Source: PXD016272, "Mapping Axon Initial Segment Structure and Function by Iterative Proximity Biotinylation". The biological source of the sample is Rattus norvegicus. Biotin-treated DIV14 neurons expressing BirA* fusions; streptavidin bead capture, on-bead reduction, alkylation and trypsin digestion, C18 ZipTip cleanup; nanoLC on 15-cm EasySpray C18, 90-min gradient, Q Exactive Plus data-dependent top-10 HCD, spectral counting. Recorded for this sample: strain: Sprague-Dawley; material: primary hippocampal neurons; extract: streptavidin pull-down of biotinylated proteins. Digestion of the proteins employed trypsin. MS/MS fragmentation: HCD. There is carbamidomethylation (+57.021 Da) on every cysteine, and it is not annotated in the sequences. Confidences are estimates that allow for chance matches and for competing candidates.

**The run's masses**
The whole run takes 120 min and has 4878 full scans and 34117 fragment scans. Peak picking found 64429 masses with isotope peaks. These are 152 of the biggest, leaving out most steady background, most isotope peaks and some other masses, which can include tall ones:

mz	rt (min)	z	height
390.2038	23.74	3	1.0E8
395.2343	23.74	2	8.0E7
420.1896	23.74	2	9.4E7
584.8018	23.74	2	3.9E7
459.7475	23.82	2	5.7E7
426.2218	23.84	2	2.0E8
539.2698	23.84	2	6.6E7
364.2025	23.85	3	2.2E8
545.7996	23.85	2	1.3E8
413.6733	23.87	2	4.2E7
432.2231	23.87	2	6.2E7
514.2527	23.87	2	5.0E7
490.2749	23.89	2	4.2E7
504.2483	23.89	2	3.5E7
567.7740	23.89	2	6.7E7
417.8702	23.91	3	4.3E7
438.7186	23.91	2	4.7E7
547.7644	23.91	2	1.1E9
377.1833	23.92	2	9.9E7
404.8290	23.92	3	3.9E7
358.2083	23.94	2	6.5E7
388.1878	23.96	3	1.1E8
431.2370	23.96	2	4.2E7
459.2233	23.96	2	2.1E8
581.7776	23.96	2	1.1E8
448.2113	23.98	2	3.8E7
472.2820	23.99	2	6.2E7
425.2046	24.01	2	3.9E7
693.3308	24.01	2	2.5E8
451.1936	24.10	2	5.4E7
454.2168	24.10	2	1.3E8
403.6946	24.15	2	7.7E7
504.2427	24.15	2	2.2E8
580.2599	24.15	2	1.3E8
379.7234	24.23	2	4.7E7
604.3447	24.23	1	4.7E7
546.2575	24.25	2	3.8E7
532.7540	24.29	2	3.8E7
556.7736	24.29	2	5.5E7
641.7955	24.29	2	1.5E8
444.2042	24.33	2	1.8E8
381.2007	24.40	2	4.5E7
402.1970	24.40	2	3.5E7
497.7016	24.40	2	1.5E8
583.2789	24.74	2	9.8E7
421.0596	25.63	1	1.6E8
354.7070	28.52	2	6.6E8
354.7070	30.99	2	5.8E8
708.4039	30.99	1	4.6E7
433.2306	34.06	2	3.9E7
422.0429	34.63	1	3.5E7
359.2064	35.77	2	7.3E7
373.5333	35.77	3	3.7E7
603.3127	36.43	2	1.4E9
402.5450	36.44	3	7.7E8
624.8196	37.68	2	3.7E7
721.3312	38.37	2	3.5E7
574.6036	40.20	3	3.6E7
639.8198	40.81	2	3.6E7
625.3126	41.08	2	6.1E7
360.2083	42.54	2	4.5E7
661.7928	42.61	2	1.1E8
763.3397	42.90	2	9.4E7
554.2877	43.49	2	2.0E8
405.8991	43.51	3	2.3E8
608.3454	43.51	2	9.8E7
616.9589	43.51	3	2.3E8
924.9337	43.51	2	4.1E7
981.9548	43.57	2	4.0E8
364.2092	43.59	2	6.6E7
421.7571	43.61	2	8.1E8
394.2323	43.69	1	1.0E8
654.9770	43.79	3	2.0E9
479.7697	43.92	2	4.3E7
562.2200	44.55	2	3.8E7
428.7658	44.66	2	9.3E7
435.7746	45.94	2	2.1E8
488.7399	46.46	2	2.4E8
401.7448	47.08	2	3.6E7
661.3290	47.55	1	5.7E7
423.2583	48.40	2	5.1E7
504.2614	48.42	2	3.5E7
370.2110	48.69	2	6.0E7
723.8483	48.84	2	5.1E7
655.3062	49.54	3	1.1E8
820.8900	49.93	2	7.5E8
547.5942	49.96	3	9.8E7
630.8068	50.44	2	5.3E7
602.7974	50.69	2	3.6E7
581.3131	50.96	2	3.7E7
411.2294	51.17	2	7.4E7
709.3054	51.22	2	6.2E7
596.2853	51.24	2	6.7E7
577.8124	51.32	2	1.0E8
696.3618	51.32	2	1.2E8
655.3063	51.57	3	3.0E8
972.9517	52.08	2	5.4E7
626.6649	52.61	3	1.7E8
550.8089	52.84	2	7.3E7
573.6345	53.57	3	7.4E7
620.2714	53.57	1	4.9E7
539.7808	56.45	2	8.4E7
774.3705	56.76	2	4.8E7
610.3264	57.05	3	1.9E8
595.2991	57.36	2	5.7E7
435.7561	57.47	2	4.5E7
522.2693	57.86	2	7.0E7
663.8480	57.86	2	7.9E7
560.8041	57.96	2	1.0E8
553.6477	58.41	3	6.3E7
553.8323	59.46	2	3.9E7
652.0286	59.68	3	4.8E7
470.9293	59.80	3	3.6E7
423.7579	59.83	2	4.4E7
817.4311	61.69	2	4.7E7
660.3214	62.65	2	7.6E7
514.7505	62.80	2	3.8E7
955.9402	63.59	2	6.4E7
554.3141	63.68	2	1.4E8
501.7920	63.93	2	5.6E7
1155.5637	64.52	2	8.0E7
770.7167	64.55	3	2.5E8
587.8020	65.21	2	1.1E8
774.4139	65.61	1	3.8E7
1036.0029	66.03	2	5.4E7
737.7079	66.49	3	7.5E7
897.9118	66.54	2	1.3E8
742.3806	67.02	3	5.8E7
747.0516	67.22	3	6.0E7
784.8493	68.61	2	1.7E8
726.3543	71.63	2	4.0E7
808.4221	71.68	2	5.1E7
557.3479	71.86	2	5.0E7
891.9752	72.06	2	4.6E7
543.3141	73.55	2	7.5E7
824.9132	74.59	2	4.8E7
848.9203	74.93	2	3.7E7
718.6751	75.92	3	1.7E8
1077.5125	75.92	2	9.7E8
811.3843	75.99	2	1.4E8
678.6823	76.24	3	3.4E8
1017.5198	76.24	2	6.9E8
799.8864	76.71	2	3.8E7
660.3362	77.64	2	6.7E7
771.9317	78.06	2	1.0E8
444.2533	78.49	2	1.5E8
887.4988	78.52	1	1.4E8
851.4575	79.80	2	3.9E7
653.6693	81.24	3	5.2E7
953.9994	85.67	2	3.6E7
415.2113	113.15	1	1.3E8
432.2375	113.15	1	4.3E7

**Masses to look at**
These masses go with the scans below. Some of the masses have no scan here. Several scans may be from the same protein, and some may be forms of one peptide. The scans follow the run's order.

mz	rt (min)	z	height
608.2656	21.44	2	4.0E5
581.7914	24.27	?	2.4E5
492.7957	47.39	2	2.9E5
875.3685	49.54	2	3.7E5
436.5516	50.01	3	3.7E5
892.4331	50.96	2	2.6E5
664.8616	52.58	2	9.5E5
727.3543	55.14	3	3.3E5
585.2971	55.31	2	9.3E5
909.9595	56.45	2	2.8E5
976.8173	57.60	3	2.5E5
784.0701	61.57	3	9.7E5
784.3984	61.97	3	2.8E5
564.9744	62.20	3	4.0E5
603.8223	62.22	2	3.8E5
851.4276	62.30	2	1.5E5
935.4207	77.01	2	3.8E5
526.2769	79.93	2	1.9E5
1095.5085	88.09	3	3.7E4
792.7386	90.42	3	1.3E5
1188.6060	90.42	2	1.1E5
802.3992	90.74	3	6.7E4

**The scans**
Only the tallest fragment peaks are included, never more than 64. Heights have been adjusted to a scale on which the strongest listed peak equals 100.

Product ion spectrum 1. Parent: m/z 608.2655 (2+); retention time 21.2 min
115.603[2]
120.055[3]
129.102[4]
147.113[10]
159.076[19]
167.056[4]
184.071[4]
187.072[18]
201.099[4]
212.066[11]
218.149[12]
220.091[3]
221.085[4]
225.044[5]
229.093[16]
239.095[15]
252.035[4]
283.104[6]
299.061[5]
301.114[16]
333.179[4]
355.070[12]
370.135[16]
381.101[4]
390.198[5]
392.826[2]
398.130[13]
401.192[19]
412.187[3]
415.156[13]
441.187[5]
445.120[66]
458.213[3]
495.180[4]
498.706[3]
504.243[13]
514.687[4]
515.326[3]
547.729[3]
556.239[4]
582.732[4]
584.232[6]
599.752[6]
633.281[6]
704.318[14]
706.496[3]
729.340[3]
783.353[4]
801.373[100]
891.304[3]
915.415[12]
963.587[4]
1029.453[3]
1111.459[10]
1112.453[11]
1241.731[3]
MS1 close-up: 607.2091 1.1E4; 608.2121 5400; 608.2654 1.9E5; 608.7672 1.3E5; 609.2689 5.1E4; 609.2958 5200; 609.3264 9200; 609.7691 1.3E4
Rank 1: DANNPAENGDAK
Reliability: high
From: Non-histone chromosomal protein HMG-17 (ENSRNOG00000068549, A0A8I6AC51)
Annotation: y8 801.373; a2 159.076; y8++ 401.192; b2 187.072; internal NN 229.093; b3 301.114; y7 704.318; b4 415.156; b4-NH3 398.130; y5 504.243; y9 915.415; y2 218.149; y1 147.113; parent-NH3++ 599.752; internal PAENGD 584.232; y6 633.281; b3-H2O 283.104; y4 390.198; internal NN-CO 201.099; y1-H2O 129.102; y8-H2O 783.353; b5-NH3 495.180; y3 333.179; y9++ 458.213; y10 1029.453

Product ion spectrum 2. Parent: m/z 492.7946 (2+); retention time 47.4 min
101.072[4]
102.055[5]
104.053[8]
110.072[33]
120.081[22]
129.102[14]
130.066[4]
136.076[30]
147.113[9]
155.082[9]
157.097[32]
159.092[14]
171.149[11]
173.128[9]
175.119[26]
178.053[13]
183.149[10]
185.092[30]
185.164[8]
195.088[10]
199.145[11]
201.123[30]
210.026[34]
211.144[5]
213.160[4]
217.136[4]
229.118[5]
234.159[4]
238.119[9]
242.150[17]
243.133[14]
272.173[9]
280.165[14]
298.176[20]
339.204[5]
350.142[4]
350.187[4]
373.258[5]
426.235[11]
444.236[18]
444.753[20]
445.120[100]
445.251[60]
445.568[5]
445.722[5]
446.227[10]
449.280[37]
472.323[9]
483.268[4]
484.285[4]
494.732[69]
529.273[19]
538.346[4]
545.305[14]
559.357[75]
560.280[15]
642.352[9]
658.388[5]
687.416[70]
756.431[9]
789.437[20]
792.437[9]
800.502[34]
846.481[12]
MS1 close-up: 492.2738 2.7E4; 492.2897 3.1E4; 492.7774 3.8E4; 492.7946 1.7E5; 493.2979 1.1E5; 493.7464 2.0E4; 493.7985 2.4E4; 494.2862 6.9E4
Rank 1: SPLQSVVVR
Reliability: high
From: Thyroid hormone receptor-associated protein 3 (Thrap3, Q5M7V8)
Annotation: y5 559.357; y6 687.416; y8++ 449.280; y7 800.502; a2 157.097; b2 185.092; y1 175.119; b3 298.176; b3-H2O 280.165; b4 426.235; y4 472.323; internal PLQ 339.204; y3 373.258; immonium Q 101.072; parent-NH3++ 484.285

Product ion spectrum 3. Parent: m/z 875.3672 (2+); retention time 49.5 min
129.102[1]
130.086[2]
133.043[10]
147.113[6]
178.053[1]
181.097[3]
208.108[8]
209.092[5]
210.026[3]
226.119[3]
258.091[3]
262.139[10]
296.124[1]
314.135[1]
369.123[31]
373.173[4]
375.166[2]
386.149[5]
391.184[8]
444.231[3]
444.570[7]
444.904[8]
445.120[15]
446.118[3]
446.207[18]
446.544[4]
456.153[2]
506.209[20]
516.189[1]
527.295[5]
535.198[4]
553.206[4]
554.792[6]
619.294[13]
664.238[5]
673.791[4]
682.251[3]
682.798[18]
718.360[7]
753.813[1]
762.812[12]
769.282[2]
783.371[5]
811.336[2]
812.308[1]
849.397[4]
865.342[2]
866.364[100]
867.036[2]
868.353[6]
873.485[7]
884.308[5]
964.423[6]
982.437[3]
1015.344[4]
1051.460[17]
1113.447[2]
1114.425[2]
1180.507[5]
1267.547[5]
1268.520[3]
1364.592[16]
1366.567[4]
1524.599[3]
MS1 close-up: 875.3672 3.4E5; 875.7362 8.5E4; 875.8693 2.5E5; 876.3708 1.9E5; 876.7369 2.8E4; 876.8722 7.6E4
Rank 1: QPCPSESDMVIDEDK
Reliability: high
From: PC4 and SFRS1-interacting protein (Psip1, Q812D1)
Annotation: parent-H2O++ 866.364; b3-NH3 369.123; y4 506.209; y12++ 682.798; y9 1051.460; y12 1364.592; y5 619.294; y13++ 762.812; y2 262.139; immonium C(cam) 133.043; b2-H2O 208.108; y3 391.184; y6 718.360; y1 147.113; y8 964.423; b3 386.149; y10 1180.507; y11 1267.547; b2-NH3 209.092; b8-NH3 884.308; b5-NH3 553.206; y7 849.397; y3-H2O 373.173; y12-H2O++ 673.791; b9-NH3 1015.344; internal PC 258.091; b2 226.119; b6-NH3 682.251; y13 1524.599; y1-NH3 130.086; y14++ 811.336; b7-NH3 769.282; b10-NH3 1114.425; b10-H2O 1113.447; y1-H2O 129.102; internal PSESD 516.189; y13-H2O++ 753.813; internal PSE 314.135; internal PSE-H2O 296.124

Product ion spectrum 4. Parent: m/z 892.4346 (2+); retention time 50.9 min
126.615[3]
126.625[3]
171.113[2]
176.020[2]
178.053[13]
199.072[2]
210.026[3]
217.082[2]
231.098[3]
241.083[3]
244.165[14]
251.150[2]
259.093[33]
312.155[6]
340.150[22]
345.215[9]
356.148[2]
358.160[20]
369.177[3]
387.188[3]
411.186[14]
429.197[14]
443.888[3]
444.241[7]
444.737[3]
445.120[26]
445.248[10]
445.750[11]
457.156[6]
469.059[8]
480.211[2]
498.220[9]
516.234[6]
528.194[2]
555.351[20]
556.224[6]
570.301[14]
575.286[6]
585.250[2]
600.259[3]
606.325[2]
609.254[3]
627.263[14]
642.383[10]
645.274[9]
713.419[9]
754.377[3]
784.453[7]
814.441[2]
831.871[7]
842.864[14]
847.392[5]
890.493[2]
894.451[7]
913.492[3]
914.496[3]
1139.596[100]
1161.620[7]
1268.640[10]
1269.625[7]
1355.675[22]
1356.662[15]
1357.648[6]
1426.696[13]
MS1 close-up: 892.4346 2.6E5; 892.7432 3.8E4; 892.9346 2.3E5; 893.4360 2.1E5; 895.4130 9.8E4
Rank 1: EEVASEPEEAASPITPK
Reliability: high
From: Nucleolar protein 56 (Nop56, F7FCF9)
Annotation: y11 1139.596; b2 259.093; b3-H2O 340.150; y13 1355.675; b3 358.160; y5 555.351; b4-H2O 411.186; y2 244.165; b6-H2O 627.263; b4 429.197; y11++ 570.301; y14 1426.696; y12 1268.640; y6 642.383; b6 645.274; b5-H2O 498.220; y3 345.215; y7 713.419; y8 784.453; b5 516.234; b2-H2O 241.083; a2 231.098; y15-H2O++ 754.377; y9 iso1 914.496; internal EVAS 387.188; y9 913.492; internal SE-H2O 199.072; internal EPE 356.148; internal VA 171.113; internal PEEAAS 585.250; internal SE 217.082

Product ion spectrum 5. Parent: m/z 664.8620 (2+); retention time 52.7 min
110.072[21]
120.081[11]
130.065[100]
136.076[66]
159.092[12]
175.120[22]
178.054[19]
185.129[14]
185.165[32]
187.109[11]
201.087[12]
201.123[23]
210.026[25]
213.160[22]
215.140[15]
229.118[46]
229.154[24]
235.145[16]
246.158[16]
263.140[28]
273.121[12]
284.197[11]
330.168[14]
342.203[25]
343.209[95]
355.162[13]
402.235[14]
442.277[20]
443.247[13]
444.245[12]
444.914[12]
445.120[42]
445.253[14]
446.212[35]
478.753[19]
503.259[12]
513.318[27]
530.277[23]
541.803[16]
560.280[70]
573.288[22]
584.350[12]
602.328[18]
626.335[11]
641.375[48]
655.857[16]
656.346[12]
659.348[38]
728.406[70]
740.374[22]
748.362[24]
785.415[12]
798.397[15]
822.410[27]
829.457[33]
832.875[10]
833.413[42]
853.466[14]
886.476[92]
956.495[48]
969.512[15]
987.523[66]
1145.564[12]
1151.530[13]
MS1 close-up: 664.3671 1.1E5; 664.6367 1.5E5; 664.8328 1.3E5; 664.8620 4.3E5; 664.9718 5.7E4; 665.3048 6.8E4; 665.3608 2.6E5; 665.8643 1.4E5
Rank 1: LDLTGTSGAAVPAR
Reliability: high
From: Heat shock 70 kDa protein 12A (Hspa12a, A0A8I6A691)
Annotation: y3 343.209; y10 886.476; y8 728.406; y11 987.523; y7 641.375; b2 229.118; y9 829.457; y5 513.318; b3 342.203; a2 201.123; y1 175.120; y4 442.277; parent-H2O++ 655.857; y2 246.158; y12-H2O++ 541.803; b9-H2O 798.397; y11-H2O 969.512; internal DLT 330.168; b4 443.247; y6 584.350; parent-NH3++ 656.346

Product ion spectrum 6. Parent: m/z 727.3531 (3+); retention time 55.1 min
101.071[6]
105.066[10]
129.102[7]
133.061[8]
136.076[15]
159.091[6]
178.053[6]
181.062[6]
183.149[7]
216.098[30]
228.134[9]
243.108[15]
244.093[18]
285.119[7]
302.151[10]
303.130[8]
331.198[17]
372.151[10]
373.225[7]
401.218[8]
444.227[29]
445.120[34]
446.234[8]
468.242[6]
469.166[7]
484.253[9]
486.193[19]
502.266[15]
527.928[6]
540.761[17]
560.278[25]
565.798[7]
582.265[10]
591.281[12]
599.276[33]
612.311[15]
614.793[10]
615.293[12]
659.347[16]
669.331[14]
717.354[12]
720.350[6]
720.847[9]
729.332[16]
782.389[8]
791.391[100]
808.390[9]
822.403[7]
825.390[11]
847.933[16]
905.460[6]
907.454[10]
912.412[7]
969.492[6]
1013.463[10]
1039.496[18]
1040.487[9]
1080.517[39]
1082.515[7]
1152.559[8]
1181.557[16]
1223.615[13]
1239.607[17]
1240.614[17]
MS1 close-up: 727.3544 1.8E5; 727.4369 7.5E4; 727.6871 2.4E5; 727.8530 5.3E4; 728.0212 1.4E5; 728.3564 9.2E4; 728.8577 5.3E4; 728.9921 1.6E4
Rank 1: DQQNLPFGVTPASPSGHSQGR
Reliability: fairly high
From: Serine/threonine-protein kinase MARK2 (Mark2, O08679)
Annotation: y16++ 791.391; y11 1080.517; b5 599.276; a2 216.098; b4 486.193; b2 244.093; y11++ 540.761; y12 1181.557; y17++ 847.933; internal PFGVT 502.266; internal QN 243.108; y14++ 669.331; y12++ 591.281; y8 825.390; b3 372.151; internal PFG 302.151; internal NL 228.134; internal QQNL 484.253; internal PFGV 401.218; y16-H2O++ 782.389; b4-NH3 469.166; b10-H2O 1082.515; immonium Q 101.071
Further peaks fit a co-eluting peptide: SQSIDEIDVGTYK [z=2] - b3 303.130; y4 468.242; y9 1039.496; y11 1239.607

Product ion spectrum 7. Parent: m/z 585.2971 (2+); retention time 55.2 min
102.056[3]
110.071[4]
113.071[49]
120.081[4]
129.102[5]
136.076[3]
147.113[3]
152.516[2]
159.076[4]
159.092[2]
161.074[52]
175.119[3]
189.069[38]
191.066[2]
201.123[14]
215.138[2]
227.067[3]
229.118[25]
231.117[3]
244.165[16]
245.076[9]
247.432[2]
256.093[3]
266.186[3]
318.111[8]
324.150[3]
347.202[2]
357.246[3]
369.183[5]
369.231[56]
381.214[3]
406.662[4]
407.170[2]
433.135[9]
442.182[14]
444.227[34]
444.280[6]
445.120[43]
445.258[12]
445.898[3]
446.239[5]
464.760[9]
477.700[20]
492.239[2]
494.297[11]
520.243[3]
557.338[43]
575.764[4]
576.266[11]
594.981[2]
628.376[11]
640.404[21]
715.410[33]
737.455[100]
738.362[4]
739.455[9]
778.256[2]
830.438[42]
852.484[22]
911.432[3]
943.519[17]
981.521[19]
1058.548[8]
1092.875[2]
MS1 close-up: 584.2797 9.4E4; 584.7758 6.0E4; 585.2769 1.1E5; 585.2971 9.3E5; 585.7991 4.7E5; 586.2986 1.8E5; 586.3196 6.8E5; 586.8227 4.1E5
Rank 1: GMEDPPVSLPK
Reliability: high
From: Nucleolar protein 56 (Nop56, F7FCF9)
Annotation: y7 737.455; y7++ 369.231; a2 161.074; b2 189.069; y8 852.484; y6 640.404; y9 981.521; y2 244.165; internal SL 201.123; internal PPVSL 494.297; b4 433.135; internal ED 245.076; b3 318.111; y4 444.280; y1-H2O 129.102; immonium E 102.056; internal PPVS 381.214; y1 147.113; y3 357.246; internal ED-H2O 227.067

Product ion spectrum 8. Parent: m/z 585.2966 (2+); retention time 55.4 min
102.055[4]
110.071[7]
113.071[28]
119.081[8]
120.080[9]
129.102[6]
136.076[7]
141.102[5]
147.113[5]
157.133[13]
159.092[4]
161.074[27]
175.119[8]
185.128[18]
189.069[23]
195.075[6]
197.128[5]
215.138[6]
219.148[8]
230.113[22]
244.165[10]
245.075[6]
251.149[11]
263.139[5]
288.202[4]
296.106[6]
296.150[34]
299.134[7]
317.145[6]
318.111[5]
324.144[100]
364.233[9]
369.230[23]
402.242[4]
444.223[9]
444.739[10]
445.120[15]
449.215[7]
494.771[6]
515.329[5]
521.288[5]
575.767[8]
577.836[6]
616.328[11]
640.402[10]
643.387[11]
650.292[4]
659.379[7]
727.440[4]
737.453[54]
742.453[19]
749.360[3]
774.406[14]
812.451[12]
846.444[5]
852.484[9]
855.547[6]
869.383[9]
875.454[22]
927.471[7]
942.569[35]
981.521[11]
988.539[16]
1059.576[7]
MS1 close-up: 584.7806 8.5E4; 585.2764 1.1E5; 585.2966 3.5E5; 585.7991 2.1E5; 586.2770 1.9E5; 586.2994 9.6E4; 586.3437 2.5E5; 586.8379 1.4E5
Same precursor as scan 7 and at about the same time. Recurring here: that scan's b3, y1, y2, y6, y7, y7++, y8 and y9.
Rank 1: GMEDPPVSLPK
Reliability: high
From: Nucleolar protein 56 (Nop56, F7FCF9)
Annotation: y7 737.453; a2 161.074; y7++ 369.230; b2 189.069; y9 981.521; y2 244.165; y6 640.402; y8 852.484; y1-H2O 129.102; b3 318.111; y1 147.113; immonium E 102.055

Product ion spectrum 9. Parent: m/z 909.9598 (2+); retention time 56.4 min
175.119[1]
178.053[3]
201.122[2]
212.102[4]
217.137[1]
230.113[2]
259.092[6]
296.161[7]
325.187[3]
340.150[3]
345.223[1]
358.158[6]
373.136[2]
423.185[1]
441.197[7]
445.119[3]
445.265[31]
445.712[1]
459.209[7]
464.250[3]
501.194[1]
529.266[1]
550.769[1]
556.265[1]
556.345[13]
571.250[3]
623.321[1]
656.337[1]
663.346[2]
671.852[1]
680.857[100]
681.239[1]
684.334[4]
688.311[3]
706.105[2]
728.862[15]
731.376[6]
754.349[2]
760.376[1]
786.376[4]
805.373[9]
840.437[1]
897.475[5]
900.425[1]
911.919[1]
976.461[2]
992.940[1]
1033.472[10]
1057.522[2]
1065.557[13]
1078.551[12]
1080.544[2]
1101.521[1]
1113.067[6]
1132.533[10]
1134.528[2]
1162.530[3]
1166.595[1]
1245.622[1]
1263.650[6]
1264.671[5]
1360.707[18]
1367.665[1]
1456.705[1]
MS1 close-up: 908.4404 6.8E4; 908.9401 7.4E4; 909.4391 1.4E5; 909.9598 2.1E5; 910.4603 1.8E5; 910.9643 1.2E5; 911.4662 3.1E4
Rank 1: EEVTPPTPAPEDPAQLK
Reliability: high
From: Protein LYRIC (Mtdh, Q9Z1W6)
Annotation: y13++ 680.857; y13 1360.707; y10 1065.557; y5 556.345; b4 459.209; b4-H2O 441.197; internal TPP 296.161; y14++ 731.376; b2 259.092; y12 1263.650; b3 358.158; y8 897.475; b3-H2O 340.150; internal PPTPA 464.250; b7 754.349; internal VT 201.122; b5 556.265; y12-H2O++ 623.321; y13-H2O++ 671.852; y11 1166.595

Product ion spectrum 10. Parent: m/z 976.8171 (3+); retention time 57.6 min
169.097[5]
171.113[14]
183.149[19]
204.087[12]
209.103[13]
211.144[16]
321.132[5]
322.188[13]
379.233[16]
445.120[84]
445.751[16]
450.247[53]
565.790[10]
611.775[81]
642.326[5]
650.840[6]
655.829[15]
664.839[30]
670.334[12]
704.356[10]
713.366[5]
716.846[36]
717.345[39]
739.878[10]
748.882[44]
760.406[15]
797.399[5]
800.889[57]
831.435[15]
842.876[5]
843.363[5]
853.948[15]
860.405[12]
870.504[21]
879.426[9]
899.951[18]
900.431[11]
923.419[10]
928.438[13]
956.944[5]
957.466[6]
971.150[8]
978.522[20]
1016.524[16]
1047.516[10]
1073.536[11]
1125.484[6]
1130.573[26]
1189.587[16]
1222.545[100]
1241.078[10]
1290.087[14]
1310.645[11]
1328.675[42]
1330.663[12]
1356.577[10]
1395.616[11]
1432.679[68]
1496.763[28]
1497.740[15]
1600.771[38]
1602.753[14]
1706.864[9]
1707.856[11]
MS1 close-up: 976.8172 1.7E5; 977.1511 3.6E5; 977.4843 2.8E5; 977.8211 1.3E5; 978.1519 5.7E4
Rank 1: AHLQPGGVAGQGGPTPAPLPSDSSLEDGTSK
Reliability: high
From: G protein regulated inducer of neurite outgrowth 2 (Gprin2, D3ZH78)
Annotation: y12 1222.545; y12++ 611.775; y14 1432.679; y16++ 800.889; b4 450.247; b17++ 748.882; b15 1328.675; y14++ iso1 717.345; y16 1600.771; y14++ 716.846; b15++ 664.839; b17 1496.763; b13 1130.573; internal PL-CO 183.149; y18++ 899.951; b11 1016.524; internal PL 211.144; internal PAPL 379.233; b8 760.406; b15-H2O++ 655.829; b19++ 853.948; b9 831.435; internal VA 171.113; y19++ 928.438; b2 209.103; b3 322.188; b15-H2O 1310.645; b12 1073.536; b16-H2O++ 704.356; b17-H2O++ 739.878; b13++ 565.790; y9 923.419; parent-NH3+++ 971.150; y11 1125.484; b16++ 713.366; internal PA 169.097; b18++ 797.399; y20++ 956.944

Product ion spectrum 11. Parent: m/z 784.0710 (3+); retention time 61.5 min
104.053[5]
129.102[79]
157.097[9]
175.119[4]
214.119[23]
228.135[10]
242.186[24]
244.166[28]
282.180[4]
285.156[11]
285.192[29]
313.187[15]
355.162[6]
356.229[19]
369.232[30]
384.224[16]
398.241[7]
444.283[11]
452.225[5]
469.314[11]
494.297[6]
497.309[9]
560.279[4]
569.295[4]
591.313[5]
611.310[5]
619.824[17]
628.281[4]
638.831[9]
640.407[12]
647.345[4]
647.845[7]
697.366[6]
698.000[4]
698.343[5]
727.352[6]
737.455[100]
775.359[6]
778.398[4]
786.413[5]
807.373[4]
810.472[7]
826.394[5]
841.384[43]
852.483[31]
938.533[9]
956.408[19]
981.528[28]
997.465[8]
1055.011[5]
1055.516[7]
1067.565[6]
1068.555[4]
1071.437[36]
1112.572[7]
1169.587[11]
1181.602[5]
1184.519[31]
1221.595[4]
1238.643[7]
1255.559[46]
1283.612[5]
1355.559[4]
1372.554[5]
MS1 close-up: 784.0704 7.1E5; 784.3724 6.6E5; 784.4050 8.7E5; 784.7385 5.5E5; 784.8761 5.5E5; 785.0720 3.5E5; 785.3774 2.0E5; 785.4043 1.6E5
Against scan 7, this peptide measures about 1180.61 Da heavier. Recurring here: scan 7's y2, y4, y6, y7, y7++, y8 and y9.
Rank 1: LKPQETLQENGMEDPPVSLPK
Reliability: high
From: Nucleolar protein 56 (Nop56, F7FCF9)
Annotation: y7 737.455; y1-H2O 129.102; y8 852.483; y7++ 369.232; y9 981.528; y2 244.166; b2 242.186; b11++ 619.824; y6 640.407; y11 1169.587; y4 444.283; b8 938.533; y10 1112.572; b11 1238.643; y19++ iso1 1055.516; b7 810.472; b9 1067.565; internal PPVSL 494.297; internal PQE 355.162; immonium M 104.053; b10 1181.602; b10++ 591.313; b11-NH3++ 611.310; y19++ 1055.011; y12 1283.612; parent-NH3+++ 778.398; b11-NH3 1221.595; b14++ 807.373; internal PQETL 569.295
Further peaks fit a co-eluting peptide: GVGVALDDPYENYR [z=2] - b2 157.097; y1 175.119; b3 214.119; b4 313.187; b5 384.224; y3 452.225; b6 497.309; y6 841.384; y7 956.408; y8 1071.437; y9 1184.519; y10 1255.559

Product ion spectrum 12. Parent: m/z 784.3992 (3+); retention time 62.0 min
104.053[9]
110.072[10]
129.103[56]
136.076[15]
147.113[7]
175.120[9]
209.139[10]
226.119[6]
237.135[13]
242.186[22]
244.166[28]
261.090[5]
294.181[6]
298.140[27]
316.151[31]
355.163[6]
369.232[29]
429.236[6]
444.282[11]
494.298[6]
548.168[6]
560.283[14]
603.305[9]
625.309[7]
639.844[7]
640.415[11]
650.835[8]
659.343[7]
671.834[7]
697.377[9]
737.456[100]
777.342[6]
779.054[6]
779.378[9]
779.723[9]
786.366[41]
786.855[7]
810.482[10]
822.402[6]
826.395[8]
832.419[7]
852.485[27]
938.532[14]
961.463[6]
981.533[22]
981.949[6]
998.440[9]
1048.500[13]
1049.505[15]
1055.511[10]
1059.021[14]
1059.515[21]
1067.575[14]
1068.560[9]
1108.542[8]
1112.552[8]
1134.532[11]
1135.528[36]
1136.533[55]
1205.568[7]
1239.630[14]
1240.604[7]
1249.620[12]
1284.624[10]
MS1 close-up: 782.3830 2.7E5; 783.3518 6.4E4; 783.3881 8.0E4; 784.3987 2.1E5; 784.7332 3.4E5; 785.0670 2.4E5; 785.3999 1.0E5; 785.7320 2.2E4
Against scan 11, the neutral mass is about 0.98 Da heavier. Recurring here: scan 11's b8, b9, y2, y4, y7, y7++, y8 and y9. Moved by the same mass, divided by the ion's charge: that scan's b11 to 1239.630, y12 to 1284.624, y19++ to 1055.511.
Rank 1: LKPQETLQEN[Deamidated]GMEDPPVSLPK
Reliability: fairly high
From: Nucleolar protein 56 (Nop56, F7FCF9)
Annotation: y7 737.456; y1-H2O 129.103; y7++ 369.232; y2 244.166; y8 852.485; y9 981.533; b2 242.186; b11 1239.630; b9 1067.575; b8 938.532; y4 444.282; y19++ 1055.511; b7 810.482; y12 1284.624; immonium M 104.053; y1 147.113; internal PQE 355.163; internal PPV 294.181; internal PPVSL 494.298

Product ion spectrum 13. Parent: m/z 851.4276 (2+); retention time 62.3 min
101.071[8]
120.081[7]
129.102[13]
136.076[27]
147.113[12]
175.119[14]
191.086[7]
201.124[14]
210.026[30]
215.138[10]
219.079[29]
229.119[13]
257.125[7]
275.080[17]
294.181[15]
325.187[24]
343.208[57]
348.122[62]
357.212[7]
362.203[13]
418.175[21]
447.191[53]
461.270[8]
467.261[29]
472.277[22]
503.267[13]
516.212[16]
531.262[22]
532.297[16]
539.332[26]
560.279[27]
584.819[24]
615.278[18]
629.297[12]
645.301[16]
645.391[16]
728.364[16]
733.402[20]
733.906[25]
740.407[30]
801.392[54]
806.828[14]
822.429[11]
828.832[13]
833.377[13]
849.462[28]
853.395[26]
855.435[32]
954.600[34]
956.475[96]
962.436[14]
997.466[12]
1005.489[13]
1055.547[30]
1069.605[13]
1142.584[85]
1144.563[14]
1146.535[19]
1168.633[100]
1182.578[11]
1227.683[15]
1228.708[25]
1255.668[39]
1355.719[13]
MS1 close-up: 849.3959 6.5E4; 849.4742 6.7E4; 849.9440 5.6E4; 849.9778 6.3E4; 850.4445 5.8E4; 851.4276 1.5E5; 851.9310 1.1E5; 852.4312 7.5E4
Rank 1: SMEVLSVTDGGSPVPAR
Reliability: high
From: Serine/threonine-protein kinase BRSK2 (Brsk2, D3ZML2)
Annotation: y10 956.475; y12 1142.584; b3 348.122; y3 343.208; b4 447.191; y13 1255.668; y9 855.435; y8 740.407; y11 1055.547; b2 219.079; b5 560.279; y5 539.332; b7-H2O 728.364; internal PVP 294.181; y1 175.119; internal LS 201.124; internal EV 229.119; b6-H2O 629.297; a2 191.086

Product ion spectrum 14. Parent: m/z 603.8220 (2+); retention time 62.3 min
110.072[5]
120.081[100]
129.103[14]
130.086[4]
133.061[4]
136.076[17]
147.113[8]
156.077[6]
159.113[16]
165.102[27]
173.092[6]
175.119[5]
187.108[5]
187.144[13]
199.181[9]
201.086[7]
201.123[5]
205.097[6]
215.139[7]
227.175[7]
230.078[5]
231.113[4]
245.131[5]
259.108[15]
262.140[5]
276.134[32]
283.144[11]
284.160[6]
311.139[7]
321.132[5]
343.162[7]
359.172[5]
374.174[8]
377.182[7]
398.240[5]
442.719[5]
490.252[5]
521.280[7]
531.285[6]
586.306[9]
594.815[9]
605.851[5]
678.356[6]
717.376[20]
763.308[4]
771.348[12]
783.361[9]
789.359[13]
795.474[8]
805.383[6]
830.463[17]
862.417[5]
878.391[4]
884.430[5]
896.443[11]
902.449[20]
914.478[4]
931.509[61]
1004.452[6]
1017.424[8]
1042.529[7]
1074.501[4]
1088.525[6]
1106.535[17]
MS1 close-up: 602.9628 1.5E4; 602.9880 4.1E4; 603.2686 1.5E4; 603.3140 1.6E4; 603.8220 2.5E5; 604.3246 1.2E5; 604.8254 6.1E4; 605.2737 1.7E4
Rank 1: FQTLINDLDK
Reliability: high
From: Disheveled-associated activator of morphogenesis 1 (Daam1, A0A8I6GM04)
Annotation: immonium F 120.081; y8 931.509; b2 276.134; y6 717.376; y7 830.463; b2-NH3 259.108; y1-H2O 129.103; internal TL-CO 187.144; internal LI-CO 199.181; parent-H2O++ 594.815; y1 147.113; internal TL 215.139; b3 377.182; b9-H2O 1042.529; y9-H2O++ 521.280; internal LI 227.175; internal IND 343.162; internal ND 230.078; y4 490.252; y2 262.140; b3-H2O 359.172; y8-NH3 914.478; y1-NH3 130.086

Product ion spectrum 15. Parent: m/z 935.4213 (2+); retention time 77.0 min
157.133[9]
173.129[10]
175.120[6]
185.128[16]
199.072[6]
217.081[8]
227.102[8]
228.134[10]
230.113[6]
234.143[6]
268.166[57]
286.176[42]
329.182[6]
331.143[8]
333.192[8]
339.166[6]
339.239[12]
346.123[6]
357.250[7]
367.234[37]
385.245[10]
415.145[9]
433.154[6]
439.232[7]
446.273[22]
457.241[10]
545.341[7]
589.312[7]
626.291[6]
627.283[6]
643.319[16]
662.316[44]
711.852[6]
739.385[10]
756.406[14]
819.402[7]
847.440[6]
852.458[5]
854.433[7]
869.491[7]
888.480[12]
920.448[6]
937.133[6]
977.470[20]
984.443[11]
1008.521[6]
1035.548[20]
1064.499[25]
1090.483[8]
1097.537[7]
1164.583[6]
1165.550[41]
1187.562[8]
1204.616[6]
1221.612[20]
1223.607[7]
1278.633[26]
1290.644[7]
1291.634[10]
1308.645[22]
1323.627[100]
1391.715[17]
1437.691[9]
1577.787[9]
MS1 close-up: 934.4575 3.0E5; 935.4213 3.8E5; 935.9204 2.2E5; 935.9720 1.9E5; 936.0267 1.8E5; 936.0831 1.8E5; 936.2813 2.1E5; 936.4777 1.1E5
Rank 1: ESSEESGEFDDLVSALR
Reliability: high
From: Disheveled-associated activator of morphogenesis 1 (Daam1, A0A8I6GM04)
Annotation: y4 446.273; y12 1308.645; y9 1035.548; y11 1221.612; y8 888.480; b4-H2O 415.145; y13 1437.691; b2 217.081; y5 545.341; y12-H2O 1290.644; y1 175.120; b2-H2O 199.072; b4 433.154; y10 1164.583

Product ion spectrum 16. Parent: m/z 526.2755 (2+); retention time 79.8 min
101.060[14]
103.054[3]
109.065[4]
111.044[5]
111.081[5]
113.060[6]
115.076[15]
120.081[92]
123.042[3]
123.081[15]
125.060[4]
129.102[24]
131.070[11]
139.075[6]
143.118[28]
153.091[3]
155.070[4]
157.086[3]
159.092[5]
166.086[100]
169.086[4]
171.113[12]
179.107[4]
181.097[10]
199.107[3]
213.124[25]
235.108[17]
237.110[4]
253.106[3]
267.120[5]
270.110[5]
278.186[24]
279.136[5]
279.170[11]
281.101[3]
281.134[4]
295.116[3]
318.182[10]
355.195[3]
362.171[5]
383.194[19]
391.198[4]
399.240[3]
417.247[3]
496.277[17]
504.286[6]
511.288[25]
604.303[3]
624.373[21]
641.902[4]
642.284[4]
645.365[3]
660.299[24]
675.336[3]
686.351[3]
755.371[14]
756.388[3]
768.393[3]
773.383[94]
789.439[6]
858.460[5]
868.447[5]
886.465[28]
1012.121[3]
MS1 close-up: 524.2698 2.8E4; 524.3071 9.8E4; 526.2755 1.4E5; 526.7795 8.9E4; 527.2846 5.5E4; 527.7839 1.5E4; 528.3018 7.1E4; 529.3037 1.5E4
Rank 1: DFKPGDLIF
Reliability: high
From: PC4 and SFRS1-interacting protein (Psip1, Q812D1)
Annotation: y1 166.086; b7 773.383; immonium F 120.081; b8 886.465; b6 660.299; internal PGDL 383.194; internal PGDLI 496.277; a2 235.108; b7-H2O 755.371; y2 279.170; internal PGD 270.110; b3 391.198; b6-H2O 642.284

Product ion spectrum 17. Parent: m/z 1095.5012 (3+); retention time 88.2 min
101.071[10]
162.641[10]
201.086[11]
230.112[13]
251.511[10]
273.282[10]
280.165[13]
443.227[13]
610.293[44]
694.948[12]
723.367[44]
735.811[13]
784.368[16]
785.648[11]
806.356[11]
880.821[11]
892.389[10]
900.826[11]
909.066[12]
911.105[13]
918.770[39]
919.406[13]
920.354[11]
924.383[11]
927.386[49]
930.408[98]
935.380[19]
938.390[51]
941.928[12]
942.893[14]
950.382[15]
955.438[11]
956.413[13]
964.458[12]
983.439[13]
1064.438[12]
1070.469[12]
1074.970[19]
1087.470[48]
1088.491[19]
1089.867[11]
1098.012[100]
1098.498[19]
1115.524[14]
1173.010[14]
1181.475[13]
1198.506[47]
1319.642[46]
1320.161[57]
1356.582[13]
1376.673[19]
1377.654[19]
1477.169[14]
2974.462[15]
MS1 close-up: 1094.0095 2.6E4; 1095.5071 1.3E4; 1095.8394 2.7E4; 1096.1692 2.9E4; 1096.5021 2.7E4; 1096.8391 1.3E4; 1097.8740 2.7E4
Rank 1: unknown

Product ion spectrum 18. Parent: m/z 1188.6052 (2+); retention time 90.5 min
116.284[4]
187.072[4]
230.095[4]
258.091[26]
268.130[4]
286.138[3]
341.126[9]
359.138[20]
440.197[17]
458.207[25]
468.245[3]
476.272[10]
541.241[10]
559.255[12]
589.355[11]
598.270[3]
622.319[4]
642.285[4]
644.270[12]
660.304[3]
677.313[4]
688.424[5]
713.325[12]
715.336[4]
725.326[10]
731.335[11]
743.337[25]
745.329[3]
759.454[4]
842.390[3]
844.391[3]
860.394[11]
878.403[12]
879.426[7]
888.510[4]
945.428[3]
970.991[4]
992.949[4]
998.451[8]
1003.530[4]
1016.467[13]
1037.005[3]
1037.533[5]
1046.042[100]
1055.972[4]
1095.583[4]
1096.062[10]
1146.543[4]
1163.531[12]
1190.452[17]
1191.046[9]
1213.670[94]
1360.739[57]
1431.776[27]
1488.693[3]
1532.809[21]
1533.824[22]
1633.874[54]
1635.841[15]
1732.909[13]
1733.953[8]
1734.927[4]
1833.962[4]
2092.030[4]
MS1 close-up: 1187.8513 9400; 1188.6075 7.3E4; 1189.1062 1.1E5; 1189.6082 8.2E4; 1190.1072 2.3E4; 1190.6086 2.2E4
Rank 1: GEVPCTVTTAFPLDEAVLSELK
Reliability: high
From: ATP synthase peripheral stalk subunit OSCP, mitochondrial (Atp5po, Q06647)
Annotation: y19++ 1046.042; y11 1213.670; y12 1360.739; y15 1633.874; y13 1431.776; internal PC 258.091; internal VPCT 458.207; b7 743.337; y14 iso1 1533.824; y14 1532.809; internal PCT 359.138; b10 1016.467; y16 1732.909; b11 1163.531; internal PCTVT 559.255; b6 644.270; y5 589.355; y4 476.272; b7-H2O 725.326; internal PCT-H2O 341.126; b10-H2O 998.451; y6 688.424; y19-NH3++ 1037.533; y17 1833.962; b2 187.072; b3-H2O 268.130; y20++ 1095.583; internal PC-CO 230.095; y9 1003.530; y7 759.454; y8 888.510; b8 844.391; internal PCTVTT 660.304; b3 286.138; b14 1488.693; b9 945.428

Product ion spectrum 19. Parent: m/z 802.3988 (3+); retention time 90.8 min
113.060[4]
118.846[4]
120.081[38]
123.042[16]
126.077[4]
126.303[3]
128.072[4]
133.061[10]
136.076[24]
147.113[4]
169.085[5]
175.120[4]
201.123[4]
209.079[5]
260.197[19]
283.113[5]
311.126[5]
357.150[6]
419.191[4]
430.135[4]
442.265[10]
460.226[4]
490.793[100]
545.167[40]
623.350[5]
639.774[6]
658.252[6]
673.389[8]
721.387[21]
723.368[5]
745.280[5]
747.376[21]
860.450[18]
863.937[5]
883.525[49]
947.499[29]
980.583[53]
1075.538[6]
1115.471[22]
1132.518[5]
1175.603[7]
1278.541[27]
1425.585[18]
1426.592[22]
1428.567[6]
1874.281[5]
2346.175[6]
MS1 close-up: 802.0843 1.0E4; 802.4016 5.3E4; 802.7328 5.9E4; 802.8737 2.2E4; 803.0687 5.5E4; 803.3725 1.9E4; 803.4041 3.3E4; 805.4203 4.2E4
Rank 1: FSEAEHWLDYFPPLAVQDLK
Reliability: fairly high
From: Leucine--tRNA ligase, cytoplasmic (Lars1, Q5PPJ6)
Annotation: y9++ 490.793; y9 980.583; y8 883.525; immonium F 120.081; b10 1278.541; immonium Y 136.076; b9 1115.471; y2 260.197; y8++ 442.265; y6 673.389; b10++ 639.774; y1 147.113

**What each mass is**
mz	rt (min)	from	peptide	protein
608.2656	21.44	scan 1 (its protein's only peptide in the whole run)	DANNPAENGDAK	Non-histone chromosomal protein HMG-17 (A0A8I6AC51) (rests on one peptide)
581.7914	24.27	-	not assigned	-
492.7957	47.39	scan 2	SPLQSVVVR	Thrap3
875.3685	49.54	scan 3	QPCPSESDMVIDEDK	Psip1
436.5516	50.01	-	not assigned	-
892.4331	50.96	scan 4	EEVASEPEEAASPITPK	Nop56
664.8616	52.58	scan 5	LDLTGTSGAAVPAR	Hspa12a
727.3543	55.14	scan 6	DQQNLPFGVTPASPSGHSQGR	Mark2
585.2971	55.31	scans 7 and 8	GMEDPPVSLPK	Nop56
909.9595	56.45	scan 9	EEVTPPTPAPEDPAQLK	Mtdh
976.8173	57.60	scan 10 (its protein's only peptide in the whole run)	AHLQPGGVAGQGGPTPAPLPSDSSLEDGTSK	Gprin2 (rests on one peptide)
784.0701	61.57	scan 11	LKPQETLQENGMEDPPVSLPK	Nop56
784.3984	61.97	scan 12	LKPQETLQEN[Deamidated]GMEDPPVSLPK	Nop56
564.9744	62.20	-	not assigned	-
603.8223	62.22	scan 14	FQTLINDLDK	Daam1
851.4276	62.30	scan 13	SMEVLSVTDGGSPVPAR	Brsk2
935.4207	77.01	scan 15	ESSEESGEFDDLVSALR	Daam1
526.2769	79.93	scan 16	DFKPGDLIF	Psip1
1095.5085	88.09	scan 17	not assigned	-
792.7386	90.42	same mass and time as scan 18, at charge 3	GEVPCTVTTAFPLDEAVLSELK	Atp5po
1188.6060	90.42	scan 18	GEVPCTVTTAFPLDEAVLSELK	Atp5po
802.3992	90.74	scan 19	FSEAEHWLDYFPPLAVQDLK	Lars1

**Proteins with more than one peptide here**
- Scans 3 and 16: 2 peptides of PC4 and SFRS1-interacting protein (Psip1, Q812D1). These scans cover residues 4-12 and 201-215 of its 528 residues.
- Scans 4, 7, 8, 11 and 12: 3 peptides of Nucleolar protein 56 (Nop56, F7FCF9). These scans cover residues 483-503 and 539-555 of its 588 residues.
- Scans 14 and 15: 2 peptides of Disheveled-associated activator of morphogenesis 1 (Daam1, A0A8I6GM04). These scans cover residues 257-266 and 1025-1041 of its 1078 residues.